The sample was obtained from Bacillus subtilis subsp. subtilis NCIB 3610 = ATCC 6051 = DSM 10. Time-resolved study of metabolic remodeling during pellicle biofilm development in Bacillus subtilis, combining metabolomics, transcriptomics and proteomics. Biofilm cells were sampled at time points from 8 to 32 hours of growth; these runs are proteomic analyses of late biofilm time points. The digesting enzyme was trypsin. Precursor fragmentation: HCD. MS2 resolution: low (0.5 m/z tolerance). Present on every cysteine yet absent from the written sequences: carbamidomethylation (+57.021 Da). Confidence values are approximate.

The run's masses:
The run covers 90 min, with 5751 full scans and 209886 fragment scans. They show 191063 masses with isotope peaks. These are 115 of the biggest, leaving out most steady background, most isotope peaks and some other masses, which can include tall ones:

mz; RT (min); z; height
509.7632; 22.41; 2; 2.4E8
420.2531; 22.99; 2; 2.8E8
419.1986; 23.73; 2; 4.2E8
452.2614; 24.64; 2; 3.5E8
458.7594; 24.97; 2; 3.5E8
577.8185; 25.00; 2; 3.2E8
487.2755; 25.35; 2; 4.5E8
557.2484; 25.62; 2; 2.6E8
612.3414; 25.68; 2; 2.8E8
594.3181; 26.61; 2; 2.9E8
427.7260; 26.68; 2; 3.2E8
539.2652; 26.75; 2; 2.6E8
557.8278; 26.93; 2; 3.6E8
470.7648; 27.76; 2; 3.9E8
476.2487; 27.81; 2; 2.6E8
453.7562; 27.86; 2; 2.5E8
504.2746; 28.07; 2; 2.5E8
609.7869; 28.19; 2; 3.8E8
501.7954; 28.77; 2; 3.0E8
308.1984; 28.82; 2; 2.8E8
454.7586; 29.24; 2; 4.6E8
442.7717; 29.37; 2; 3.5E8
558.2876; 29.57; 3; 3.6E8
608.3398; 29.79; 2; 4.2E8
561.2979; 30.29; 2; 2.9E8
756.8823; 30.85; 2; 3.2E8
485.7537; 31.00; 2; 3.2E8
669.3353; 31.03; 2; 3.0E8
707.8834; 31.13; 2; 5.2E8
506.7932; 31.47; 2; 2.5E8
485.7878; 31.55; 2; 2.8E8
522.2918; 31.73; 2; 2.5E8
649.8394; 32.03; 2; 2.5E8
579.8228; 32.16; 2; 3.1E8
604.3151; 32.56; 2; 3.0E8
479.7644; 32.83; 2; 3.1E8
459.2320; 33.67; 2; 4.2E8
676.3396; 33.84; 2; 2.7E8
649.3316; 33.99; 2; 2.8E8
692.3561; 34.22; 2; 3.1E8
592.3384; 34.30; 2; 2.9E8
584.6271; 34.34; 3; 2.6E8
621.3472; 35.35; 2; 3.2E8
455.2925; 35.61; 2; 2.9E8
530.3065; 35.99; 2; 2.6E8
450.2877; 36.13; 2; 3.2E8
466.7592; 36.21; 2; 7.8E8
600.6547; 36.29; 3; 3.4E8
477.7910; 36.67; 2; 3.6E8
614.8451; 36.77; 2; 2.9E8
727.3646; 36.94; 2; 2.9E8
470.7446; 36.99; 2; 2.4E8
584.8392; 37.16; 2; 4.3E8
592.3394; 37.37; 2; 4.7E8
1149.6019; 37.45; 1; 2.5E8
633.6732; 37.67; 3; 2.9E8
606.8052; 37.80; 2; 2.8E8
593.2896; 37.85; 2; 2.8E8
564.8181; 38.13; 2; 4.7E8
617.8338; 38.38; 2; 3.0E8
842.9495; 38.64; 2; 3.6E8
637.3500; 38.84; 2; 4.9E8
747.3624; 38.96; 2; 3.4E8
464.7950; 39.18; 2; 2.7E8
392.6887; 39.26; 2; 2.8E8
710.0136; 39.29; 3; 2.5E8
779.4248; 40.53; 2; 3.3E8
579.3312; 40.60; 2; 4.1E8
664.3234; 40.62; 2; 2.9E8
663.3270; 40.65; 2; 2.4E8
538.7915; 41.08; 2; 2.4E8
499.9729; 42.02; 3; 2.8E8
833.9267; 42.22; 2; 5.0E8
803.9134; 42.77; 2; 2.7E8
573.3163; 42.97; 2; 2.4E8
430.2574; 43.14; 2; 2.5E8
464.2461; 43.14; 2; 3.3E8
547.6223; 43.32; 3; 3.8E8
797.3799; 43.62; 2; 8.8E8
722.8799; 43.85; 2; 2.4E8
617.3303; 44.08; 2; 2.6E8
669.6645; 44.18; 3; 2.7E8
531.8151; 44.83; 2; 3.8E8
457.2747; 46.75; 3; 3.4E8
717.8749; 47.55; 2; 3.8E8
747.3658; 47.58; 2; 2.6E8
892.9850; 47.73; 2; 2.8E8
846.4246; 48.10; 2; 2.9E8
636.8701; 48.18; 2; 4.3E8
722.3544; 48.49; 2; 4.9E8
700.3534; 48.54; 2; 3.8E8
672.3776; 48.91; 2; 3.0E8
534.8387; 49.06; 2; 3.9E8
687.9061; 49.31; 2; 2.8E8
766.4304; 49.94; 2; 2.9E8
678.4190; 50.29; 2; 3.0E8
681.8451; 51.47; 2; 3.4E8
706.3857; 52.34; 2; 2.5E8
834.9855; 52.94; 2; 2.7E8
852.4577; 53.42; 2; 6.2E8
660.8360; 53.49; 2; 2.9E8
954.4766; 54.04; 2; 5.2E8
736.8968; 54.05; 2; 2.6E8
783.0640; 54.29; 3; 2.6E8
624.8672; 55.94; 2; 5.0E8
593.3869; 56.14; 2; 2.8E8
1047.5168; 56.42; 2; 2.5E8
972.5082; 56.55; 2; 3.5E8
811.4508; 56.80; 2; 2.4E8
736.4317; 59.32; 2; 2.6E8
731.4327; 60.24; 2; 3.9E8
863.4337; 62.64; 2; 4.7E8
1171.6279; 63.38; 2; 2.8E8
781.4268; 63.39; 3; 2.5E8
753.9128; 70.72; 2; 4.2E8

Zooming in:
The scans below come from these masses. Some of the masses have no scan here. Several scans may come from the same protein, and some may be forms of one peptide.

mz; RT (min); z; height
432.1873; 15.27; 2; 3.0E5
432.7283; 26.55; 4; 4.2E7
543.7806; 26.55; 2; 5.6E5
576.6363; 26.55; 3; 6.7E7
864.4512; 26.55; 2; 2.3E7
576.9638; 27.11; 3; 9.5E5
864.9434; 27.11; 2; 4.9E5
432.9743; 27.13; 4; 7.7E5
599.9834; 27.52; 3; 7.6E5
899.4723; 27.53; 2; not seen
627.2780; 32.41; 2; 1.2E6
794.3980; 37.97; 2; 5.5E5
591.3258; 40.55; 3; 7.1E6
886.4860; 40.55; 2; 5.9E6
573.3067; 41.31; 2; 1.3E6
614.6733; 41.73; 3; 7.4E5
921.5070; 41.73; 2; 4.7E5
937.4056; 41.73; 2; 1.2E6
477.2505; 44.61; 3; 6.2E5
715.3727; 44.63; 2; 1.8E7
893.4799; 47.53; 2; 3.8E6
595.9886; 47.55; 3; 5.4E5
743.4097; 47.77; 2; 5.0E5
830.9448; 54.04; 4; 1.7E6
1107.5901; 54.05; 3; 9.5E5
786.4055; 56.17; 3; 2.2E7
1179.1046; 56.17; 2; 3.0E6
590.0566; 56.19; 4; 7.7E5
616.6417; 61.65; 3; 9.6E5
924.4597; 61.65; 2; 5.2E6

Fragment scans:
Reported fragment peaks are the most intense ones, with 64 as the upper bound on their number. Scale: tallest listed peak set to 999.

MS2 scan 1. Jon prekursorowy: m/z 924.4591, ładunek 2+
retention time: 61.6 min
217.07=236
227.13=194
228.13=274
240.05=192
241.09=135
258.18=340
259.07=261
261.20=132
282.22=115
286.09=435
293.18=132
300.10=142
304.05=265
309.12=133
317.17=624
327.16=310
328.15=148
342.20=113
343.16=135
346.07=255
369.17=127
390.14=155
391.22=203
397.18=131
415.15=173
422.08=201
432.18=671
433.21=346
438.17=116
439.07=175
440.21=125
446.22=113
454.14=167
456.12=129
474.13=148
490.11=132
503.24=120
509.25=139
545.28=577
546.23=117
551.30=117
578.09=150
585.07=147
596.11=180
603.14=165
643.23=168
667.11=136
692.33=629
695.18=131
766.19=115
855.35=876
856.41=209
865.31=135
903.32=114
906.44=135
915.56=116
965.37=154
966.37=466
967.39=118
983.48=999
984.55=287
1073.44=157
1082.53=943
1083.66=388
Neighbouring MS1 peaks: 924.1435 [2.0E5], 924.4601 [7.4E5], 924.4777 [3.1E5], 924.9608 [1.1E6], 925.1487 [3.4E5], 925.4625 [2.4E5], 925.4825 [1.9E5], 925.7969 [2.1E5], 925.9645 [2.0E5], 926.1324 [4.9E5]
Peptide call: GISSEEYVQYFLDGLK, confident
Fragment assignments:
* 317.17 = y(3)
* 432.18 = y(4)
* 545.28 = y(5)
* 692.33 = y(6)
* 855.35 = y(7)
* 983.48 = y(8)
* 1082.53 = y(9)
* 258.18 = b(3)
* 474.13 = b(5)
* 603.14 = b(6)
* 766.19 = b(7)
* 865.31 = b(8)
* 300.10 = y(3)-17
* 415.15 = y(4)-17
* 240.05 = b(3)-18
* 327.16 = b(4)-18
* 456.12 = b(5)-18
* 446.22 = a(5)
* 965.37 = a(9) or y(8)-18
* 915.56 = precursor-18^2+
* 546.23 = y(5) isotope
* 856.41 = y(7) isotope
* 984.55 = y(8) isotope
* 1083.66 = y(9) isotope

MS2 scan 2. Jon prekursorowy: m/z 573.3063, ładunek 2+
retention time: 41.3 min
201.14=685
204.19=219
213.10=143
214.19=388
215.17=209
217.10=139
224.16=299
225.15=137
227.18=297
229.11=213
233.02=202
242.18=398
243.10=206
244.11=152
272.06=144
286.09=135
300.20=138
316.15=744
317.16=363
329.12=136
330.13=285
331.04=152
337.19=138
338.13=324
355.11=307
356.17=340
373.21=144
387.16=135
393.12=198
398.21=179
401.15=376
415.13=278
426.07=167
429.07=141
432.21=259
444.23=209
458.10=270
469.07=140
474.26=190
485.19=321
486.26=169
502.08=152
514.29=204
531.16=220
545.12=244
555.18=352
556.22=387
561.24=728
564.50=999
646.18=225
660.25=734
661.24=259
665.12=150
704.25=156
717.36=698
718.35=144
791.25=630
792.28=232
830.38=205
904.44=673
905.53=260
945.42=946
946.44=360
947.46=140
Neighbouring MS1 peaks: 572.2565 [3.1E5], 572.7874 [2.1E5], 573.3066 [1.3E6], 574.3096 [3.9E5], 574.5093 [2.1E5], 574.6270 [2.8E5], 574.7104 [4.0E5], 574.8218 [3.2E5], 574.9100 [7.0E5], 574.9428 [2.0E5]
Peptide call: SIDIADVDIGK, confident
Fragment assignments:
* 204.19 = y(2)
* 432.21 = y(4)
* 531.16 = y(5)
* 646.18 = y(6)
* 717.36 = y(7)
* 830.38 = y(8)
* 945.42 = y(9)
* 201.14 = b(2)
* 316.15 = b(3)
* 429.07 = b(4)
* 300.20 = y(3)-17
* 514.29 = y(5)-17
* 564.50 = precursor-18^2+
* 718.35 = y(7) isotope
* 946.44 = y(9) isotope

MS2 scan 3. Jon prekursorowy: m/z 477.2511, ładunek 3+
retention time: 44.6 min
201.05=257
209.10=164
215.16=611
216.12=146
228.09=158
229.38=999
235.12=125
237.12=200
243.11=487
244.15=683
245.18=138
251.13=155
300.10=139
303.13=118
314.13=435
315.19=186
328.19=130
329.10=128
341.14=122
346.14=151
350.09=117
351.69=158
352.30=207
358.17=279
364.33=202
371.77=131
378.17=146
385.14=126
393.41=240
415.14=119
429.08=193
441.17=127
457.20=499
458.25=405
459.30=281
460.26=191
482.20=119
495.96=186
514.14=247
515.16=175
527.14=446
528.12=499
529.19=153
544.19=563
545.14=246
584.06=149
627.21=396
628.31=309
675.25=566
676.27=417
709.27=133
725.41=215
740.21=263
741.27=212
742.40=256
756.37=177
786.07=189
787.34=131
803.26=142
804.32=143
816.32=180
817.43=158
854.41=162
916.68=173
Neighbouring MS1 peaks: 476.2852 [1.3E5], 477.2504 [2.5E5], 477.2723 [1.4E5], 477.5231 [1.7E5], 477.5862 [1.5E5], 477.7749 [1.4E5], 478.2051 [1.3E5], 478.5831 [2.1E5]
Peptide call: DVLEAVQMSVNPK, confident
Fragment assignments:
* 244.15 = y(2)
* 358.17 = y(3)
* 544.19 = y(5)
* 675.25 = y(6)
* 803.26 = y(7)
* 215.16 = b(2)
* 328.19 = b(3)
* 528.12 = b(5)
* 627.21 = b(6)
* 314.13 = b(6)^2+
* 378.17 = b(7)^2+
* 341.14 = y(3)-17
* 300.10 = a(3)
* 457.20 = y(4) or b(4)
* 529.19 = b(5) isotope
* 545.14 = y(5) isotope

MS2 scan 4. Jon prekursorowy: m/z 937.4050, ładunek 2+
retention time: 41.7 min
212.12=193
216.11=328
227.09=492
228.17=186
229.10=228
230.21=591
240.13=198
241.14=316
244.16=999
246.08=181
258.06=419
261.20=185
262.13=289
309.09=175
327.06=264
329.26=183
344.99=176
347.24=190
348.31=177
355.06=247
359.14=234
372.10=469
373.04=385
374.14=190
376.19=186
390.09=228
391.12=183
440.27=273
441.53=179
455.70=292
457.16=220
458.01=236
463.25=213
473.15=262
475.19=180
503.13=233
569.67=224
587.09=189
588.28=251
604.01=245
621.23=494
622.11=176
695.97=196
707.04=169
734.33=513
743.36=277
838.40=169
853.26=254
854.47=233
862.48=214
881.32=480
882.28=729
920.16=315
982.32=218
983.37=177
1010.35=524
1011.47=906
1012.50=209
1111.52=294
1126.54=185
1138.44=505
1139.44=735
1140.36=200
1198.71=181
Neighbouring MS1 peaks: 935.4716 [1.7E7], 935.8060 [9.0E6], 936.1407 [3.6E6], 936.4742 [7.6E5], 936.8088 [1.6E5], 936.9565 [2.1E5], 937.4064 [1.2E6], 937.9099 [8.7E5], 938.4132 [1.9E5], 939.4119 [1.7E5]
Peptide call: ADYDRLFEQMNTQEN, confident
Fragment assignments:
* 262.13 = y(2)
* 390.09 = y(3)
* 621.23 = b(5)
* 734.33 = b(6)
* 881.32 = b(7)
* 1010.35 = b(8)
* 1138.44 = b(9)
* 372.10 = y(3)-18
* 473.15 = y(4)-18
* 622.11 = b(5) isotope

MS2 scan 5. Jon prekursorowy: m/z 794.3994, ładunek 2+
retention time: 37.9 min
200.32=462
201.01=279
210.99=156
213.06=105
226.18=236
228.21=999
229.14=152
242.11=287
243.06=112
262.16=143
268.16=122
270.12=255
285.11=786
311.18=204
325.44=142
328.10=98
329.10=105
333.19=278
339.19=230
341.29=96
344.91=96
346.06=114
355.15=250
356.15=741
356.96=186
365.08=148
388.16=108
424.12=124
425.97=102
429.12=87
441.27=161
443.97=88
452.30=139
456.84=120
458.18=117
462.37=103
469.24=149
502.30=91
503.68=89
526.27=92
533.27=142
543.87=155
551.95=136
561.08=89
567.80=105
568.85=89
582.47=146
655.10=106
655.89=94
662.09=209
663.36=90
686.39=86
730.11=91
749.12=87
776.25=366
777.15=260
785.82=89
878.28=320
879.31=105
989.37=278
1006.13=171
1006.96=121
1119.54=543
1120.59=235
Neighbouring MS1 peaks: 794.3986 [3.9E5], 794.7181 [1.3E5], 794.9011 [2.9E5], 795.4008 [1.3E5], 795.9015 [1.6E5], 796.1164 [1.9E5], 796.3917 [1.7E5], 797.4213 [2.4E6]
Peptide call: NIGAILQTDQ[+0.9840]AEADK, confident
Fragment assignments:
* 262.16 = y(2)
* 333.19 = y(3)
* 462.37 = y(4)
* 533.27 = y(5)
* 662.09 = y(6)
* 878.28 = y(8)
* 503.68 = y(9)^2+
* 1119.54 = y(10)
* 228.21 = b(2)
* 285.11 = b(3)
* 356.15 = b(4)
* 469.24 = b(5)
* 582.47 = b(6)
* 989.37 = y(9)-17
* 210.99 = b(2)-17
* 268.16 = b(3)-17
* 339.19 = b(4)-17
* 452.30 = b(5)-17
* 200.32 = a(2)
* 328.10 = a(4)
* 441.27 = a(5)
* 356.96 = b(4) isotope
* 879.31 = y(8) isotope
* 1120.59 = y(10) isotope

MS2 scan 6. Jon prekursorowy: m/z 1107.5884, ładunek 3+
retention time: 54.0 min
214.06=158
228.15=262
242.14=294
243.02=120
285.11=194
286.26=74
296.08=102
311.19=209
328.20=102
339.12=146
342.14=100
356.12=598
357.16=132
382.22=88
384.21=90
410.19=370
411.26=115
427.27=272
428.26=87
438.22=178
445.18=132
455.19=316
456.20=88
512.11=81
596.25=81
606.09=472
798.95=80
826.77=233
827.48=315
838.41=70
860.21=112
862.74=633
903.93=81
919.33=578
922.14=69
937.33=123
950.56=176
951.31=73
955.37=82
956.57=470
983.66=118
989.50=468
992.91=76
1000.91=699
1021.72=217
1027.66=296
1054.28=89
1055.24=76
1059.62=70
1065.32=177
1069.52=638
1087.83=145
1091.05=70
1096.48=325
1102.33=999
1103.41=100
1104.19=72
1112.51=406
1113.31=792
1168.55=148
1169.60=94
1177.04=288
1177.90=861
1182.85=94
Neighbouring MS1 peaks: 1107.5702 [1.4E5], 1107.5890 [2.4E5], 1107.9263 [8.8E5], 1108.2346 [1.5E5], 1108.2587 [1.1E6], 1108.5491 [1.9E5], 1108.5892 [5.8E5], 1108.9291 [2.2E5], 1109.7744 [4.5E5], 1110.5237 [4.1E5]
Peptide call: AGLNVGTNQLESHYLAGGNVDRVVNALIAAQR, confident
Fragment assignments:
* 445.18 = y(4)
* 955.37 = y(9)
* 606.09 = y(11)^2+
* 862.74 = y(17)^2+
* 919.33 = y(18)^2+
* 1000.91 = y(19)^2+
* 1069.52 = y(20)^2+
* 1112.51 = y(21)^2+
* 1177.04 = y(22)^2+
* 956.57 = y(27)^3+
* 242.14 = b(3)
* 356.12 = b(4)
* 455.19 = b(5)
* 512.11 = b(6)
* 922.14 = b(27)^3+
* 285.11 = y(2)-18
* 339.12 = b(4)-17
* 438.22 = b(5)-17
* 596.25 = b(7)-17
* 214.06 = a(3)
* 427.27 = y(4)-18 or a(5)
* 937.33 = y(26)^3+ or y(9)-18
* 989.50 = y(28)^3+ or b(20)-18^2+
* 357.16 = b(4) isotope
* 456.20 = b(5) isotope

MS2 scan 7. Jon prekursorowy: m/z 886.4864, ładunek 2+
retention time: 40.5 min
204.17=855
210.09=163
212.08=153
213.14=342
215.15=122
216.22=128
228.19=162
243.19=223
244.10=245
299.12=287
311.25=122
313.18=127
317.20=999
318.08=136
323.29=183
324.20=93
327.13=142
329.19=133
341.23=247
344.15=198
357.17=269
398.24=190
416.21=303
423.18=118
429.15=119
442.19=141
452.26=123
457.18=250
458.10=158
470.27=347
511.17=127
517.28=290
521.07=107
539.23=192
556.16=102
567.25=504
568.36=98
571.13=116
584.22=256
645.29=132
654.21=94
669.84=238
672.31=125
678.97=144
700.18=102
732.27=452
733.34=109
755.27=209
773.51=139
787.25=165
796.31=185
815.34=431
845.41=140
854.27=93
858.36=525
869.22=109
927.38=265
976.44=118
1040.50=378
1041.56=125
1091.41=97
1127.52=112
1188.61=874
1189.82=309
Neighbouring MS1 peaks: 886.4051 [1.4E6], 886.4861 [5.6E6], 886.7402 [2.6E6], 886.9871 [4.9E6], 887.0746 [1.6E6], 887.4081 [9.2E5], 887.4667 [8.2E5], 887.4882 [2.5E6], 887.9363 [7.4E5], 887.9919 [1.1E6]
Peptide call: KVLENPDMISQTVLGK, confident
Fragment assignments:
* 204.17 = y(2)
* 317.20 = y(3)
* 416.21 = y(4)
* 517.28 = y(5)
* 645.29 = y(6)
* 732.27 = y(7)
* 845.41 = y(8)
* 423.18 = y(8)^2+
* 976.44 = y(9)
* 1091.41 = y(10)
* 1188.61 = y(11)
* 228.19 = b(2)
* 341.23 = b(3)
* 470.27 = b(4)
* 584.22 = b(5)
* 796.31 = b(7)
* 927.38 = b(8)
* 1040.50 = b(9)
* 1127.52 = b(10)
* 678.97 = b(12)^2+
* 299.12 = y(3)-18
* 398.24 = y(4)-18
* 210.09 = b(2)-18
* 323.29 = b(3)-18
* 452.26 = b(4)-18
* 567.25 = b(5)-17
* 313.18 = a(3)
* 442.19 = a(4)
* 568.36 = b(5)-17 isotope
* 733.34 = y(7) isotope
* 1041.56 = b(9) isotope

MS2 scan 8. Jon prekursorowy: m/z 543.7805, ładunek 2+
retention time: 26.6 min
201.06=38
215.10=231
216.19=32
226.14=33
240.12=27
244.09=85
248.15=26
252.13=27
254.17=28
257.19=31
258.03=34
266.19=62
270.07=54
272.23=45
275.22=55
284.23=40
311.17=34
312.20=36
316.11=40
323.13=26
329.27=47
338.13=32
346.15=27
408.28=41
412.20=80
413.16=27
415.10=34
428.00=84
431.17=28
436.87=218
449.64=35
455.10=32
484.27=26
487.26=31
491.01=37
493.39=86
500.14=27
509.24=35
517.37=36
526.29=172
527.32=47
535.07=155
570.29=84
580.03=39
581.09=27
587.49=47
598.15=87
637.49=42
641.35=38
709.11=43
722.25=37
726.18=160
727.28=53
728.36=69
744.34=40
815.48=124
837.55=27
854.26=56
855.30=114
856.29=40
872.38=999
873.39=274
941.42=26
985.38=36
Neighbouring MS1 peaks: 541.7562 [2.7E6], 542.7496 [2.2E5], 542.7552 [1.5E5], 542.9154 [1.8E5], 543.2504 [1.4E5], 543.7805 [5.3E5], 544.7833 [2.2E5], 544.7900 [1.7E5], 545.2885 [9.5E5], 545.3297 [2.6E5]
Peptide call: TIGSSDNHKK, confident
Fragment assignments:
* 275.22 = y(2)
* 412.20 = y(3)
* 526.29 = y(4)
* 641.35 = y(5)
* 728.36 = y(6)
* 815.48 = y(7)
* 872.38 = y(8)
* 436.87 = y(8)^2+
* 493.39 = y(9)^2+
* 215.10 = b(2)
* 272.23 = b(3)
* 257.19 = y(2)-18
* 509.24 = y(4)-17
* 855.30 = y(8)-17
* 254.17 = b(3)-18
* 244.09 = a(3)
* 535.07 = precursor-18^2+
* 413.16 = y(3) isotope
* 527.32 = y(4) isotope
* 856.29 = y(8)-17 isotope
* 873.39 = y(8) isotope

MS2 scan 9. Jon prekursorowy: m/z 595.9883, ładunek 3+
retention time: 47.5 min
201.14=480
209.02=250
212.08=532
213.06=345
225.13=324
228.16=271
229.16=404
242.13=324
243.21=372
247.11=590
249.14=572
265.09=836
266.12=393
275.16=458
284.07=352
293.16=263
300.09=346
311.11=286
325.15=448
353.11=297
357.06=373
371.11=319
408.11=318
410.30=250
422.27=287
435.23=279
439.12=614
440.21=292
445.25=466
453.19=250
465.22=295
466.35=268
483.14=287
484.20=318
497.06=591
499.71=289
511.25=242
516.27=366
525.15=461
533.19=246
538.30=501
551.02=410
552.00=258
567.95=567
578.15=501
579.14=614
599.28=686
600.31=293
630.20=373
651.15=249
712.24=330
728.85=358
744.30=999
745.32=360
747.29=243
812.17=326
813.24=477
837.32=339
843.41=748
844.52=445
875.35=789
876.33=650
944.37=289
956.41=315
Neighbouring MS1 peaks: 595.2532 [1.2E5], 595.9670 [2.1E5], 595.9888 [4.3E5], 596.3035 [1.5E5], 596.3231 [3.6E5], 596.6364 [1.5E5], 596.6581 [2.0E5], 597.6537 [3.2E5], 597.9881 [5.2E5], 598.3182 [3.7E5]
Peptide call: EYPNLNVLVNNAGIQK, confident
Fragment assignments:
* 275.16 = y(2)
* 445.25 = y(4)
* 516.27 = y(5)
* 630.20 = y(6)
* 744.30 = y(7)
* 843.41 = y(8)
* 422.27 = y(8)^2+
* 956.41 = y(9)
* 293.16 = b(2)
* 579.14 = b(10)^2+
* 265.09 = a(2)
* 747.29 = y(14)^2+ or b(14)-18^2+
* 745.32 = y(7) isotope
* 844.52 = y(8) isotope

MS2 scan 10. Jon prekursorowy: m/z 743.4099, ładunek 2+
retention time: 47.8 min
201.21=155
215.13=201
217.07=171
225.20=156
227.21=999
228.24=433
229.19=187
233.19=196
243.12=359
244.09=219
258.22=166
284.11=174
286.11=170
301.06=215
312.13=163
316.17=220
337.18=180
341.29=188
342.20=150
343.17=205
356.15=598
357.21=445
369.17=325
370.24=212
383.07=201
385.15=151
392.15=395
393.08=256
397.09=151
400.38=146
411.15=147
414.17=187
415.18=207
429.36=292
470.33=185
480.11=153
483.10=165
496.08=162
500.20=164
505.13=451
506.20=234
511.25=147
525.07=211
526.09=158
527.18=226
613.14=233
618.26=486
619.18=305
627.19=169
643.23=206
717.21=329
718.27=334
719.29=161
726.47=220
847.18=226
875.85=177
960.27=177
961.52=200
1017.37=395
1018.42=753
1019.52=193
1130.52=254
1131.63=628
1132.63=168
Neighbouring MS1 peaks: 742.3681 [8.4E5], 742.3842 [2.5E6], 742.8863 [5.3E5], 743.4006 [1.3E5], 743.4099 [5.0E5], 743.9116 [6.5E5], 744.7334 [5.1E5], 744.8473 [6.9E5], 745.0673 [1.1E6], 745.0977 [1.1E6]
Peptide call: LLELGNEVIICGR, possible; alternatively LLEIGNEVIICGR, possible
These differ only by I and L, which have the same mass.
Fragment assignments under the best match:
* 392.15 = y(3)
* 505.13 = y(4)
* 618.26 = y(5)
* 717.21 = y(6)
* 960.27 = y(8)
* 1017.37 = y(9)
* 1130.52 = y(10)
* 227.21 = b(2)
* 356.15 = b(3)
* 215.13 = y(2)-17

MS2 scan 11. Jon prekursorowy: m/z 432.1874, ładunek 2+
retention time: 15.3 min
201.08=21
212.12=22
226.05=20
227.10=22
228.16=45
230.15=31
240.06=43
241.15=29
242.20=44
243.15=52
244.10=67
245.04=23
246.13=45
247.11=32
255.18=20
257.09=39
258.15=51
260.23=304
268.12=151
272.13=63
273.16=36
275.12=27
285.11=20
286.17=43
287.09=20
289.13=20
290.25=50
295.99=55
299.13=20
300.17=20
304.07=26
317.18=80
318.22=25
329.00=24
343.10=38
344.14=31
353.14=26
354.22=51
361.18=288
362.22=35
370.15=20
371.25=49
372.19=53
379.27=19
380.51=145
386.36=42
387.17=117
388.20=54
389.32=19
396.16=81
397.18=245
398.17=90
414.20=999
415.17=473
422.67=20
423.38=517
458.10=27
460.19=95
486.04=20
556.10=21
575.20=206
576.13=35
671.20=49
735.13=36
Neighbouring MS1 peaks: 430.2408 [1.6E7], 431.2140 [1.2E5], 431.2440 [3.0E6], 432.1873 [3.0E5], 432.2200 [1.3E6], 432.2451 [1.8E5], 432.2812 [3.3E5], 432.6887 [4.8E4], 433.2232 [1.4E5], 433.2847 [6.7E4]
Peptide call: QCDVADR, confident
Fragment assignments:
* 290.25 = y(2)
* 361.18 = y(3)
* 460.19 = y(4)
* 575.20 = y(5)
* 289.13 = b(2)
* 343.10 = y(3)-18
* 387.17 = b(3)-17
* 556.10 = b(5)-18
* 671.20 = b(6)-18
* 423.38 = precursor-18^2+
* 362.22 = y(3) isotope
* 576.13 = y(5) isotope

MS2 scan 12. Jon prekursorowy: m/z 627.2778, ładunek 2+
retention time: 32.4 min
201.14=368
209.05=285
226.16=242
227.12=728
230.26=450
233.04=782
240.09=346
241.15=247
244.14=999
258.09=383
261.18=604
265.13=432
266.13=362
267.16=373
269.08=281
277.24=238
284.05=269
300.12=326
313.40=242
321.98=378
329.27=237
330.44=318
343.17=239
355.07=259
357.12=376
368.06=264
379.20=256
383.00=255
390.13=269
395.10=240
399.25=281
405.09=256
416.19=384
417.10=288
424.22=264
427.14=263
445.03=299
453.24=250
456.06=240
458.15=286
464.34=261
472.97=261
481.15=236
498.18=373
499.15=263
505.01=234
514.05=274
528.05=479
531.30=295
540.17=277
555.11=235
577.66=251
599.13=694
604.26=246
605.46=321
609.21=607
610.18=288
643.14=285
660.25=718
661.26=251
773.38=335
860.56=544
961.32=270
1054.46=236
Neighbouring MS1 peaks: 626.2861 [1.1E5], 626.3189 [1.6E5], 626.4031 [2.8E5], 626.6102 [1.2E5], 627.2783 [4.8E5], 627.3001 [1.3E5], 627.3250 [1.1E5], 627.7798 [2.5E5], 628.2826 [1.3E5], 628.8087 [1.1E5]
Peptide call: unknown

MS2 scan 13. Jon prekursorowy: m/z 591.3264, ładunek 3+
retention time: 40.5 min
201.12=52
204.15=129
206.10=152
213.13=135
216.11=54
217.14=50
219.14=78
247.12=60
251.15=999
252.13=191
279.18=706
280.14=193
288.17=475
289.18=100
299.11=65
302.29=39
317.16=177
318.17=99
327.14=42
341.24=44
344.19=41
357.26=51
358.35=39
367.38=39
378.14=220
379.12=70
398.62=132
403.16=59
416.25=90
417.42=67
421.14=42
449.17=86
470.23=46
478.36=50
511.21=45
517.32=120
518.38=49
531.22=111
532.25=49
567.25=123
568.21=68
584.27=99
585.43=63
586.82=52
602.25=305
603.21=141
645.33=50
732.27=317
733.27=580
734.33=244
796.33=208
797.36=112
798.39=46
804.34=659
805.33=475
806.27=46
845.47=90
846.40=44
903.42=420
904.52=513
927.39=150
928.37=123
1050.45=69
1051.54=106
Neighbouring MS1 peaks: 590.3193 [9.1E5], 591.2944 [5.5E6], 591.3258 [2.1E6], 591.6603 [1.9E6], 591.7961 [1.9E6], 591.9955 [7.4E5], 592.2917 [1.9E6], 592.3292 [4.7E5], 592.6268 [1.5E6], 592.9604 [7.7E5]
Same neutral mass as scan 7, in a different charge state and at about the same time. Shared peaks include that scan's b(8), y(2), y(3), y(4), y(5), y(6), y(7) and y(8).
Peptide call: KVLENPDMISQTVLGK, confident
Fragment assignments:
* 204.15 = y(2)
* 317.16 = y(3)
* 416.25 = y(4)
* 517.32 = y(5)
* 645.33 = y(6)
* 732.27 = y(7)
* 845.47 = y(8)
* 341.24 = b(3)
* 470.23 = b(4)
* 584.27 = b(5)
* 796.33 = b(7)
* 398.62 = b(7)^2+
* 927.39 = b(8)
* 299.11 = y(3)-18
* 567.25 = b(5)-17
* 804.34 = b(15)-18^2+
* 518.38 = y(5) isotope
* 797.36 = b(7) isotope
* 846.40 = y(8) isotope

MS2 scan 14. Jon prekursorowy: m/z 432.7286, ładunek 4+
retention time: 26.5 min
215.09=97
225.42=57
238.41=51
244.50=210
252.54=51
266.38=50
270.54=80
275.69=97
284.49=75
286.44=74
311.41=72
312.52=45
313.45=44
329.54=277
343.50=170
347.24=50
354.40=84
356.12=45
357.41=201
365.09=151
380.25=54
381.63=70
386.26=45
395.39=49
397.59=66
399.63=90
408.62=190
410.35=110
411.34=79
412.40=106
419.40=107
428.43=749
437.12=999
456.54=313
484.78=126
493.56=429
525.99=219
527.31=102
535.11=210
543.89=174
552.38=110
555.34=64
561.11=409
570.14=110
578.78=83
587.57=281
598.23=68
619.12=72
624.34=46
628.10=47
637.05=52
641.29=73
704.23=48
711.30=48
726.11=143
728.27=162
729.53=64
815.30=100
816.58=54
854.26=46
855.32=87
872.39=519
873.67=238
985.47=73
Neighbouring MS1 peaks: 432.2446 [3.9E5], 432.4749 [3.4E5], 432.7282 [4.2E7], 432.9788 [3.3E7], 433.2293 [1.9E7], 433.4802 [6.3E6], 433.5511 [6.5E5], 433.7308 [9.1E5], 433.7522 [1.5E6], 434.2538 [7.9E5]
Against scan 8, the neutral mass is about 641.34 Da heavier. Shared peaks include scan 8's y(3), y(5), y(6), y(8), y(8)^2+ and y(9)^2+.
Peptide call: VGEGIVSTIGSSDNHKK, confident
Fragment assignments:
* 412.40 = y(3)
* 641.29 = y(5)
* 728.27 = y(6)
* 872.39 = y(8)
* 437.12 = y(8)^2+
* 985.47 = y(9)
* 493.56 = y(9)^2+
* 329.54 = y(9)^3+
* 587.57 = y(11)^2+
* 637.05 = y(12)^2+
* 555.34 = b(6)
* 527.31 = a(6)
* 543.89 = y(10)^2+ or y(16)^3+
* 815.30 = y(7) or y(16)^2+
* 428.43 = precursor-18^4+

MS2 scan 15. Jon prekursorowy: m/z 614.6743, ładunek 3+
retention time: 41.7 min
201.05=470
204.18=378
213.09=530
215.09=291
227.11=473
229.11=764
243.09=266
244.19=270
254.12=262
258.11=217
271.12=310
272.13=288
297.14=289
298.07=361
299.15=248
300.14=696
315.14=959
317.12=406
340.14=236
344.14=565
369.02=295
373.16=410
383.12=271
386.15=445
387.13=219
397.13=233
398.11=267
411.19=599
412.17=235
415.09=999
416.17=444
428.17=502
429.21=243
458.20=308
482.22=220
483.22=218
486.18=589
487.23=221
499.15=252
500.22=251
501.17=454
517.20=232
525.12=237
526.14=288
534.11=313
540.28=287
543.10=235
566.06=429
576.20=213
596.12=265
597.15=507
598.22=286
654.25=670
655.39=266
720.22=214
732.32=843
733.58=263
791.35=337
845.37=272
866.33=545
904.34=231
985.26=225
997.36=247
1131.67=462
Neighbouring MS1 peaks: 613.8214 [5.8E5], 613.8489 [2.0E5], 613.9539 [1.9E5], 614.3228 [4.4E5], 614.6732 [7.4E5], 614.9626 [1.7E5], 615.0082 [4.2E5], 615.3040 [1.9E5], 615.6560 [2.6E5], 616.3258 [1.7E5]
Relative to scan 7, this peptide measures about 70.04 Da heavier. The peaks in common include that scan's y(2), y(3), y(4), y(5), y(7) and y(8). Shifted by that mass: scan 7's b(2) to 298.07, b(3) to 411.19, b(4) to 540.28, b(5) to 654.25, b(7) to 866.33.
Peptide call: K[+70.0419]VLENPDMISQTVLGK, probable
Fragment assignments:
* 204.18 = y(2)
* 317.12 = y(3)
* 416.17 = y(4)
* 517.20 = y(5)
* 732.32 = y(7)
* 845.37 = y(8)
* 298.07 = b(2)
* 411.19 = b(3)
* 540.28 = b(4)
* 271.12 = b(4)^2+
* 654.25 = b(5)
* 866.33 = b(7)
* 997.36 = b(8)
* 398.11 = y(4)-18
* 383.12 = a(3)
* 499.15 = b(8)^2+ or y(5)-18
* 412.17 = b(3) isotope
* 655.39 = b(5) isotope

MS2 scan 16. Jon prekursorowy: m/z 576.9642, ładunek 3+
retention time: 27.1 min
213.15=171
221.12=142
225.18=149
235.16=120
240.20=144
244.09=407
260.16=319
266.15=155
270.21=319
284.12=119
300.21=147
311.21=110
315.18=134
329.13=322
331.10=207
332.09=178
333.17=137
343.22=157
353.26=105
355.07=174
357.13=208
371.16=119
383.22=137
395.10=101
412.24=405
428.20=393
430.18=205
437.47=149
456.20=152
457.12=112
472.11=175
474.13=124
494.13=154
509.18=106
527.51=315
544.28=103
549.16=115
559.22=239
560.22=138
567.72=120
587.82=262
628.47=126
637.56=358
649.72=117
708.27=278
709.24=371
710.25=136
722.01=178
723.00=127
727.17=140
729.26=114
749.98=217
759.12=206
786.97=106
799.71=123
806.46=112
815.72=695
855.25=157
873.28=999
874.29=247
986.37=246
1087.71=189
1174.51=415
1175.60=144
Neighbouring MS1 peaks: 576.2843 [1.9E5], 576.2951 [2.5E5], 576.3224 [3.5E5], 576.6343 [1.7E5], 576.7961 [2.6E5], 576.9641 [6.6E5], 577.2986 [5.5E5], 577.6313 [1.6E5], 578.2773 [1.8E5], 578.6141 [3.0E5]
Compared with scan 14, the neutral mass is about 0.99 Da heavier. Recurring here: that scan's y(3), y(8)^2+ and y(11)^2+.
Peptide call: VGEGIVSTIGSSDN[+0.9840]HKK, confident
Fragment assignments:
* 412.24 = y(3)
* 527.51 = y(4)
* 729.26 = y(6)
* 873.28 = y(8)
* 437.47 = y(8)^2+
* 986.37 = y(9)
* 494.13 = y(9)^2+
* 1174.51 = y(11)
* 587.82 = y(11)^2+
* 637.56 = y(12)^2+
* 786.97 = y(15)^2+
* 815.72 = y(16)^2+
* 343.22 = b(4)
* 456.20 = b(5)
* 509.18 = y(4)-18
* 315.18 = a(4)
* 1087.71 = y(10) or b(12)
* 874.29 = y(8) isotope
* 1175.60 = y(11) isotope

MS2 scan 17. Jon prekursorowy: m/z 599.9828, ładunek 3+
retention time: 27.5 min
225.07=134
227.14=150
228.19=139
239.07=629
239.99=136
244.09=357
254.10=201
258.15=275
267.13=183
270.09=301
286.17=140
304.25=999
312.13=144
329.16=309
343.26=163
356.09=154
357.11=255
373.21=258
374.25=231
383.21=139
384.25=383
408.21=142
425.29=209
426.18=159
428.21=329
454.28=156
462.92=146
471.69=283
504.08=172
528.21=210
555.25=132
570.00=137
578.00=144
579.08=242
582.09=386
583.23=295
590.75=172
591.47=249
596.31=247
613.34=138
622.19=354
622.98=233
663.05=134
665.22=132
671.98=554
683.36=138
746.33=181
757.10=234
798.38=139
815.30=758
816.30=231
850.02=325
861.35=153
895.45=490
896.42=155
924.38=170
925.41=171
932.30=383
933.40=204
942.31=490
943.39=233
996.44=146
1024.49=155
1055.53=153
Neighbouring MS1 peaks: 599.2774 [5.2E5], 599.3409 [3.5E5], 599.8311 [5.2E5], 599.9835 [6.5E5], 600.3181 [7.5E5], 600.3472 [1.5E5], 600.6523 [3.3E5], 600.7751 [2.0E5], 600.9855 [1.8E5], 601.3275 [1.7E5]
Compared with scan 14, the neutral mass is about 70.04 Da heavier. The peaks in common include that scan's b(6). Moved by the same mass, divided by the ion's charge: that scan's y(6) to 798.38, y(8) to 942.31, y(8)^2+ to 471.69, y(9) to 1055.53, y(9)^2+ to 528.21.
Peptide call: VGEGIVSTIGSSDNHK[+70.0419]K, likely; alternatively VGEGIVSTIGSSDNHKK[+70.0419], unlikely
Too few site-determining ions to place the modification firmly.
Fragment assignments under the best match:
* 596.31 = y(4)
* 798.38 = y(6)
* 942.31 = y(8)
* 471.69 = y(8)^2+
* 1055.53 = y(9)
* 528.21 = y(9)^2+
* 579.08 = y(10)^2+
* 622.19 = y(11)^2+
* 671.98 = y(12)^2+
* 757.10 = y(14)^2+
* 850.02 = y(16)^2+
* 286.17 = b(3)
* 343.26 = b(4)
* 555.25 = b(6)
* 258.15 = a(3)
* 943.39 = y(8) isotope

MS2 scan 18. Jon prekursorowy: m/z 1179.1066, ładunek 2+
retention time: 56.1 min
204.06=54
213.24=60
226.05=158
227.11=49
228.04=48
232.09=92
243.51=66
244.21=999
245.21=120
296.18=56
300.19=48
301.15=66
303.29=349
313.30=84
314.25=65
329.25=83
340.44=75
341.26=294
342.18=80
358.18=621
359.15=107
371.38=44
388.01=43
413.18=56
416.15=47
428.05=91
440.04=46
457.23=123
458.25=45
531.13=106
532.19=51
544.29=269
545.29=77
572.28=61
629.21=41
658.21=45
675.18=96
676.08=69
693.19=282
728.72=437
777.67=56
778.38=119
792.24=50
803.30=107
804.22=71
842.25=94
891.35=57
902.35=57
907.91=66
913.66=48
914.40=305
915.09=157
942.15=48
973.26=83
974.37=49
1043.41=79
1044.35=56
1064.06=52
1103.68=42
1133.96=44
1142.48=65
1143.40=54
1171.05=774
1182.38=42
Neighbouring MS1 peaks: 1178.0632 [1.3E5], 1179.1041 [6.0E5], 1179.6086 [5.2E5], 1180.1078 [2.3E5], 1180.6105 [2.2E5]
Compared with scan 3, this peptide measures about 927.47 Da heavier. Recurring here: that scan's y(2), y(3), y(5), y(6) and y(7). Shifted by that mass: that scan's b(2) to 1142.48 (b(11) here).
Peptide call: CAAIDLAGRDVLEAVQMSVNPK, confident
Fragment assignments:
* 244.21 = y(2)
* 358.18 = y(3)
* 457.23 = y(4)
* 544.29 = y(5)
* 675.18 = y(6)
* 803.30 = y(7)
* 902.35 = y(8)
* 973.26 = y(9)
* 914.40 = y(17)^2+
* 232.09 = b(2)
* 303.29 = b(3)
* 416.15 = b(4)
* 531.13 = b(5)
* 1043.41 = b(10)
* 1142.48 = b(11)
* 728.72 = b(14)^2+
* 226.05 = y(2)-18
* 341.26 = y(3)-17
* 204.06 = a(2)
* 1171.05 = precursor-17^2+
* 359.15 = y(3) isotope
* 458.25 = y(4) isotope
* 532.19 = b(5) isotope
* 545.29 = y(5) isotope
* 804.22 = y(7) isotope
* 974.37 = y(9) isotope
* 1044.35 = b(10) isotope
* 1143.40 = b(11) isotope

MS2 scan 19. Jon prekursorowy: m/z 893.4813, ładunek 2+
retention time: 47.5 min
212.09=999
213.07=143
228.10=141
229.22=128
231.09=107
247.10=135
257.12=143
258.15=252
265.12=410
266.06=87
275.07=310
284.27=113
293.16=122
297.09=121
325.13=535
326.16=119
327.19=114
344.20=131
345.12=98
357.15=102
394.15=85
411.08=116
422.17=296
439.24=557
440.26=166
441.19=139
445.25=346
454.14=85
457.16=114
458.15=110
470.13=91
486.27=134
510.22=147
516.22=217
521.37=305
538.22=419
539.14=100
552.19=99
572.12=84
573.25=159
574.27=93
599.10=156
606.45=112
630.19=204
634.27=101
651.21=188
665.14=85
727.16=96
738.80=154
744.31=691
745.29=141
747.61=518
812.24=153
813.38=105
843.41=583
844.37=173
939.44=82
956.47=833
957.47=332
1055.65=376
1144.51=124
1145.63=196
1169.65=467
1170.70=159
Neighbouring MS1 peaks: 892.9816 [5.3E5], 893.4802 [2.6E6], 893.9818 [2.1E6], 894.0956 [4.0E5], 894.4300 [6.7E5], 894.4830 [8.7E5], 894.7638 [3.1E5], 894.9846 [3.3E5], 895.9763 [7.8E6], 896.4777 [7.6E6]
Same neutral mass as scan 9, in a different charge state and at about the same time. Shared peaks include scan 9's y(2), y(4), y(5), y(6), y(7), y(8), y(8)^2+ and y(9).
Peptide call: EYPNLNVLVNNAGIQK, confident
Fragment assignments:
* 275.07 = y(2)
* 445.25 = y(4)
* 516.22 = y(5)
* 630.19 = y(6)
* 744.31 = y(7)
* 843.41 = y(8)
* 422.17 = y(8)^2+
* 956.47 = y(9)
* 1055.65 = y(10)
* 1169.65 = y(11)
* 747.61 = y(14)^2+
* 293.16 = b(2)
* 257.12 = y(2)-18
* 939.44 = y(9)-17
* 812.24 = b(7)-18
* 265.12 = a(2)
* 745.29 = y(7) isotope
* 844.37 = y(8) isotope
* 957.47 = y(9) isotope
* 1170.70 = y(11) isotope

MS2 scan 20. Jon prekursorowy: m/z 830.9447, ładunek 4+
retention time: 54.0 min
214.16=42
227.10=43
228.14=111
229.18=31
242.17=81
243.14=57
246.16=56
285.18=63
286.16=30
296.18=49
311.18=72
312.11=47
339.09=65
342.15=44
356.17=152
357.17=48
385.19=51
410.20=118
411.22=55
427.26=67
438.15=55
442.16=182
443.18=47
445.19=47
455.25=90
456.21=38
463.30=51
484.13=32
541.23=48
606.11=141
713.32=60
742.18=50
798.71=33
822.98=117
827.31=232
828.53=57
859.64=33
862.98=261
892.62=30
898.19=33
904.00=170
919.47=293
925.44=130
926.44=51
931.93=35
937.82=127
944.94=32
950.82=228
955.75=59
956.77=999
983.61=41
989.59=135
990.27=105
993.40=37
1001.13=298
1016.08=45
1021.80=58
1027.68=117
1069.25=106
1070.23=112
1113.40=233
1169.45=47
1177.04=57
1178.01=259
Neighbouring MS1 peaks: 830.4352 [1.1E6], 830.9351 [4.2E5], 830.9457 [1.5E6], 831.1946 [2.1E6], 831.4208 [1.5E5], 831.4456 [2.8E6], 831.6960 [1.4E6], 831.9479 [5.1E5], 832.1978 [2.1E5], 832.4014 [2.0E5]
Same neutral mass as scan 6, in a different charge state and at about the same time. The peaks in common include scan 6's b(5), y(4), y(9), y(11)^2+, y(17)^2+, y(18)^2+, y(20)^2+ and y(22)^2+.
Peptide call: AGLNVGTNQLESHYLAGGNVDRVVNALIAAQR, confident
Fragment assignments:
* 445.19 = y(4)
* 955.75 = y(9)
* 606.11 = y(11)^2+
* 862.98 = y(17)^2+
* 919.47 = y(18)^2+
* 1069.25 = y(20)^2+
* 1177.04 = y(22)^2+
* 822.98 = y(23)^3+
* 242.17 = b(3)
* 356.17 = b(4)
* 455.25 = b(5)
* 228.14 = b(5)^2+
* 285.18 = y(2)-18
* 339.09 = b(4)-17
* 438.15 = b(5)-17
* 214.16 = a(3)
* 827.31 = y(16)^2+ or a(9)
* 989.59 = b(20)-18^2+ or y(28)^3+

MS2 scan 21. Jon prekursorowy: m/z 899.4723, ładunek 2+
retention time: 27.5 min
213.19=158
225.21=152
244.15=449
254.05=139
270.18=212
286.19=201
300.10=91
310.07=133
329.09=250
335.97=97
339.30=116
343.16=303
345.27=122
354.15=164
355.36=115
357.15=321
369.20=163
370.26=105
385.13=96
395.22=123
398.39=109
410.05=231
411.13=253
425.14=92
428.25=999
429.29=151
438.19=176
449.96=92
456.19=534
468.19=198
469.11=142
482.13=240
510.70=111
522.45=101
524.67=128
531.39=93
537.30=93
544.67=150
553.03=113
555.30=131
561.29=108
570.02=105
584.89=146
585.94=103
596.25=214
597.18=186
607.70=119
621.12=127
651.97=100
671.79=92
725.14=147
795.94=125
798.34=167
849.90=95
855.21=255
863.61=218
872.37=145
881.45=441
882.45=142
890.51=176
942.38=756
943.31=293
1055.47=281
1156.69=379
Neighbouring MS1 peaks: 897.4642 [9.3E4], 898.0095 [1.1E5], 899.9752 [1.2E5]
Against scan 14, the neutral mass is about 70.04 Da heavier. The peaks in common include scan 14's b(6). Moved by the same mass, divided by the ion's charge: that scan's y(3) to 482.13, y(6) to 798.34, y(8) to 942.38, y(9) to 1055.47, y(12)^2+ to 671.79.
Peptide call: VGEGIVSTIGSSDNHK[+70.0419]K, probable; alternatively VGEGIVSTIGSSDNHKK[+70.0419], unlikely
Too few site-determining ions to place the modification firmly.
Fragment assignments under the best match:
* 345.27 = y(2)
* 482.13 = y(3)
* 596.25 = y(4)
* 798.34 = y(6)
* 942.38 = y(8)
* 1055.47 = y(9)
* 1156.69 = y(10)
* 671.79 = y(12)^2+
* 849.90 = y(16)^2+
* 286.19 = b(3)
* 343.16 = b(4)
* 456.19 = b(5)
* 555.30 = b(6)
* 438.19 = b(5)-18
* 537.30 = b(6)-18
* 428.25 = a(5)
* 890.51 = precursor-18^2+
* 943.31 = y(8) isotope

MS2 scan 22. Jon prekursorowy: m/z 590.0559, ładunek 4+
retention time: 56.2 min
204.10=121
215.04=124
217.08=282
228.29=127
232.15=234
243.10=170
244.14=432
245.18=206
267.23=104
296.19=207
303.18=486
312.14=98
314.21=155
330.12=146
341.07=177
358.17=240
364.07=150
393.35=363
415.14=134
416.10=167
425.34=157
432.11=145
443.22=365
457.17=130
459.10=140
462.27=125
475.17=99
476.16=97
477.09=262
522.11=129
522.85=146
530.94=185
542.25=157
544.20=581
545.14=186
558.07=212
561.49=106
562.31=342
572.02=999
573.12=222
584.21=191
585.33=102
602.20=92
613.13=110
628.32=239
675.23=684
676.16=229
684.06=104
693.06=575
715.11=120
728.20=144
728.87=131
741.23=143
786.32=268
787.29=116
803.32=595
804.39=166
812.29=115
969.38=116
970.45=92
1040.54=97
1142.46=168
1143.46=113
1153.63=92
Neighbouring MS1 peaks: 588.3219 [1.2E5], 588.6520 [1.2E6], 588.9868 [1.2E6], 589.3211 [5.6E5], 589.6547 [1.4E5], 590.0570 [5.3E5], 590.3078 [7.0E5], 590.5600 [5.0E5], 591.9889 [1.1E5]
The same neutral mass as scan 18, in a different charge state and at about the same time. Shared peaks include that scan's b(4), b(11), y(2), y(3), y(4), y(5), y(6) and y(7).
Peptide call: CAAIDLAGRDVLEAVQMSVNPK, probable
Fragment assignments:
* 244.14 = y(2)
* 358.17 = y(3)
* 457.17 = y(4)
* 544.20 = y(5)
* 675.23 = y(6)
* 803.32 = y(7)
* 232.15 = b(2)
* 303.18 = b(3)
* 416.10 = b(4)
* 1142.46 = b(11)
* 628.32 = b(12)^2+
* 693.06 = b(13)^2+
* 728.20 = b(14)^2+
* 786.32 = y(7)-17
* 204.10 = a(2)
* 572.02 = b(11)^2+ or y(16)^3+
* 715.11 = b(7) or y(13)^2+
* 545.14 = y(5) isotope
* 676.16 = y(6) isotope
* 787.29 = y(7)-17 isotope
* 804.39 = y(7) isotope
* 1143.46 = b(11) isotope

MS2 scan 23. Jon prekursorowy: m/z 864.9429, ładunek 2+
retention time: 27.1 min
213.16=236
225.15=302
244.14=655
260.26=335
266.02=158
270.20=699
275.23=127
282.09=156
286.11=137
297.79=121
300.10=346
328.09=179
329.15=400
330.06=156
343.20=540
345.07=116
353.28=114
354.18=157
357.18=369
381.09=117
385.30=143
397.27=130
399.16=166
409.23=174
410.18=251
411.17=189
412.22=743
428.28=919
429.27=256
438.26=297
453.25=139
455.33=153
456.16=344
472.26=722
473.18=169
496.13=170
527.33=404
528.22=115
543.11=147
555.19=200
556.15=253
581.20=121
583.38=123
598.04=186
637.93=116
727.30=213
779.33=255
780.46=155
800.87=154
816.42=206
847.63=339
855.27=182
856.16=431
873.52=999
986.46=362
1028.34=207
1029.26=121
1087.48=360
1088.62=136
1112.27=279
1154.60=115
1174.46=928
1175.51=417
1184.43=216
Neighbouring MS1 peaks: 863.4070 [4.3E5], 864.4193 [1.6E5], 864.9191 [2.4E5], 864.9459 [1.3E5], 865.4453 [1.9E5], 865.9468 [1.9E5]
Same neutral mass as scan 16, in a different charge state and at about the same time. The peaks in common include that scan's b(4), b(5), y(3), y(4), y(8), y(9) and y(11).
Peptide call: VGEGIVSTIGSSDN[+0.9840]HKK, confident
Fragment assignments:
* 275.23 = y(2)
* 412.22 = y(3)
* 527.33 = y(4)
* 816.42 = y(7)
* 873.52 = y(8)
* 986.46 = y(9)
* 1087.48 = y(10)
* 1174.46 = y(11)
* 286.11 = b(3)
* 343.20 = b(4)
* 456.16 = b(5)
* 555.19 = b(6)
* 438.26 = b(5)-18
* 1184.43 = b(13)-18
* 856.16 = precursor-18^2+
* 528.22 = y(4) isotope
* 1088.62 = y(10) isotope
* 1175.51 = y(11) isotope

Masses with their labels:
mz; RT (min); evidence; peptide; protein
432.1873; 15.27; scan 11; QCDVADR; dltE
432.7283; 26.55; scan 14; VGEGIVSTIGSSDNHKK; floA
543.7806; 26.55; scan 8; TIGSSDNHKK; floA
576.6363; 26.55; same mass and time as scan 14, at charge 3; VGEGIVSTIGSSDNHKK; floA
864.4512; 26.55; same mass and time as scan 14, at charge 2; VGEGIVSTIGSSDNHKK; floA
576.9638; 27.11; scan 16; VGEGIVSTIGSSDN[+0.9840]HKK; floA
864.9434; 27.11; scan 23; VGEGIVSTIGSSDN[+0.9840]HKK; floA
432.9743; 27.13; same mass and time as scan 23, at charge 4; VGEGIVSTIGSSDN[+0.9840]HKK; floA
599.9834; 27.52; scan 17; VGEGIVSTIGSSDNHK[+70.0419]K (site uncertain); floA
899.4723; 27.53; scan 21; VGEGIVSTIGSSDNHK[+70.0419]K (site uncertain); floA
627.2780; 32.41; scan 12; unknown; -
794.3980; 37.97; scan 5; NIGAILQTDQ[+0.9840]AEADK; floA
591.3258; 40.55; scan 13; KVLENPDMISQTVLGK; floA
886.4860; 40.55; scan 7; KVLENPDMISQTVLGK; floA
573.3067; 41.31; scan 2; SIDIADVDIGK; floA
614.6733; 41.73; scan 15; K[+70.0419]VLENPDMISQTVLGK; floA
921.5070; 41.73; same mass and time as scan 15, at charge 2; K[+70.0419]VLENPDMISQTVLGK; floA
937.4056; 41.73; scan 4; ADYDRLFEQMNTQEN; dltE
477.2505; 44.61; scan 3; DVLEAVQMSVNPK; floA
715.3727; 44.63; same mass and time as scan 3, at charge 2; DVLEAVQMSVNPK; floA
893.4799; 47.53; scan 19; EYPNLNVLVNNAGIQK; dltE
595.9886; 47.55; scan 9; EYPNLNVLVNNAGIQK; dltE
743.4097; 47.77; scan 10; LLELGNEVIICGR (I or L uncertain); dltE
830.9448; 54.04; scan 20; AGLNVGTNQLESHYLAGGNVDRVVNALIAAQR; floA
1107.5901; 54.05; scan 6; AGLNVGTNQLESHYLAGGNVDRVVNALIAAQR; floA
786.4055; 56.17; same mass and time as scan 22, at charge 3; CAAIDLAGRDVLEAVQMSVNPK; floA
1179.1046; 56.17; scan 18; CAAIDLAGRDVLEAVQMSVNPK; floA
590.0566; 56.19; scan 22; CAAIDLAGRDVLEAVQMSVNPK; floA
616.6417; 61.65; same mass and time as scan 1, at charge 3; GISSEEYVQYFLDGLK; dltE
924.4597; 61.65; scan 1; GISSEEYVQYFLDGLK; dltE

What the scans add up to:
- Scans 1, 4, 9, 10, 11 and 19: 5 peptides of Uncharacterized oxidoreductase DltE (dltE, P39577). These scans cover residues 25-37, 56-62, 75-90, 203-218 and 238-252 of its 252 residues.
- Scans 2, 3, 5, 6, 7, 8, 13, 14, 15, 16, 17, 18, 20, 21, 22 and 23: 8 peptides of Flotillin-like protein FloA (floA, P54466). These scans cover residues 69-100, 110-131, 176-207 and 219-244 of its 331 residues.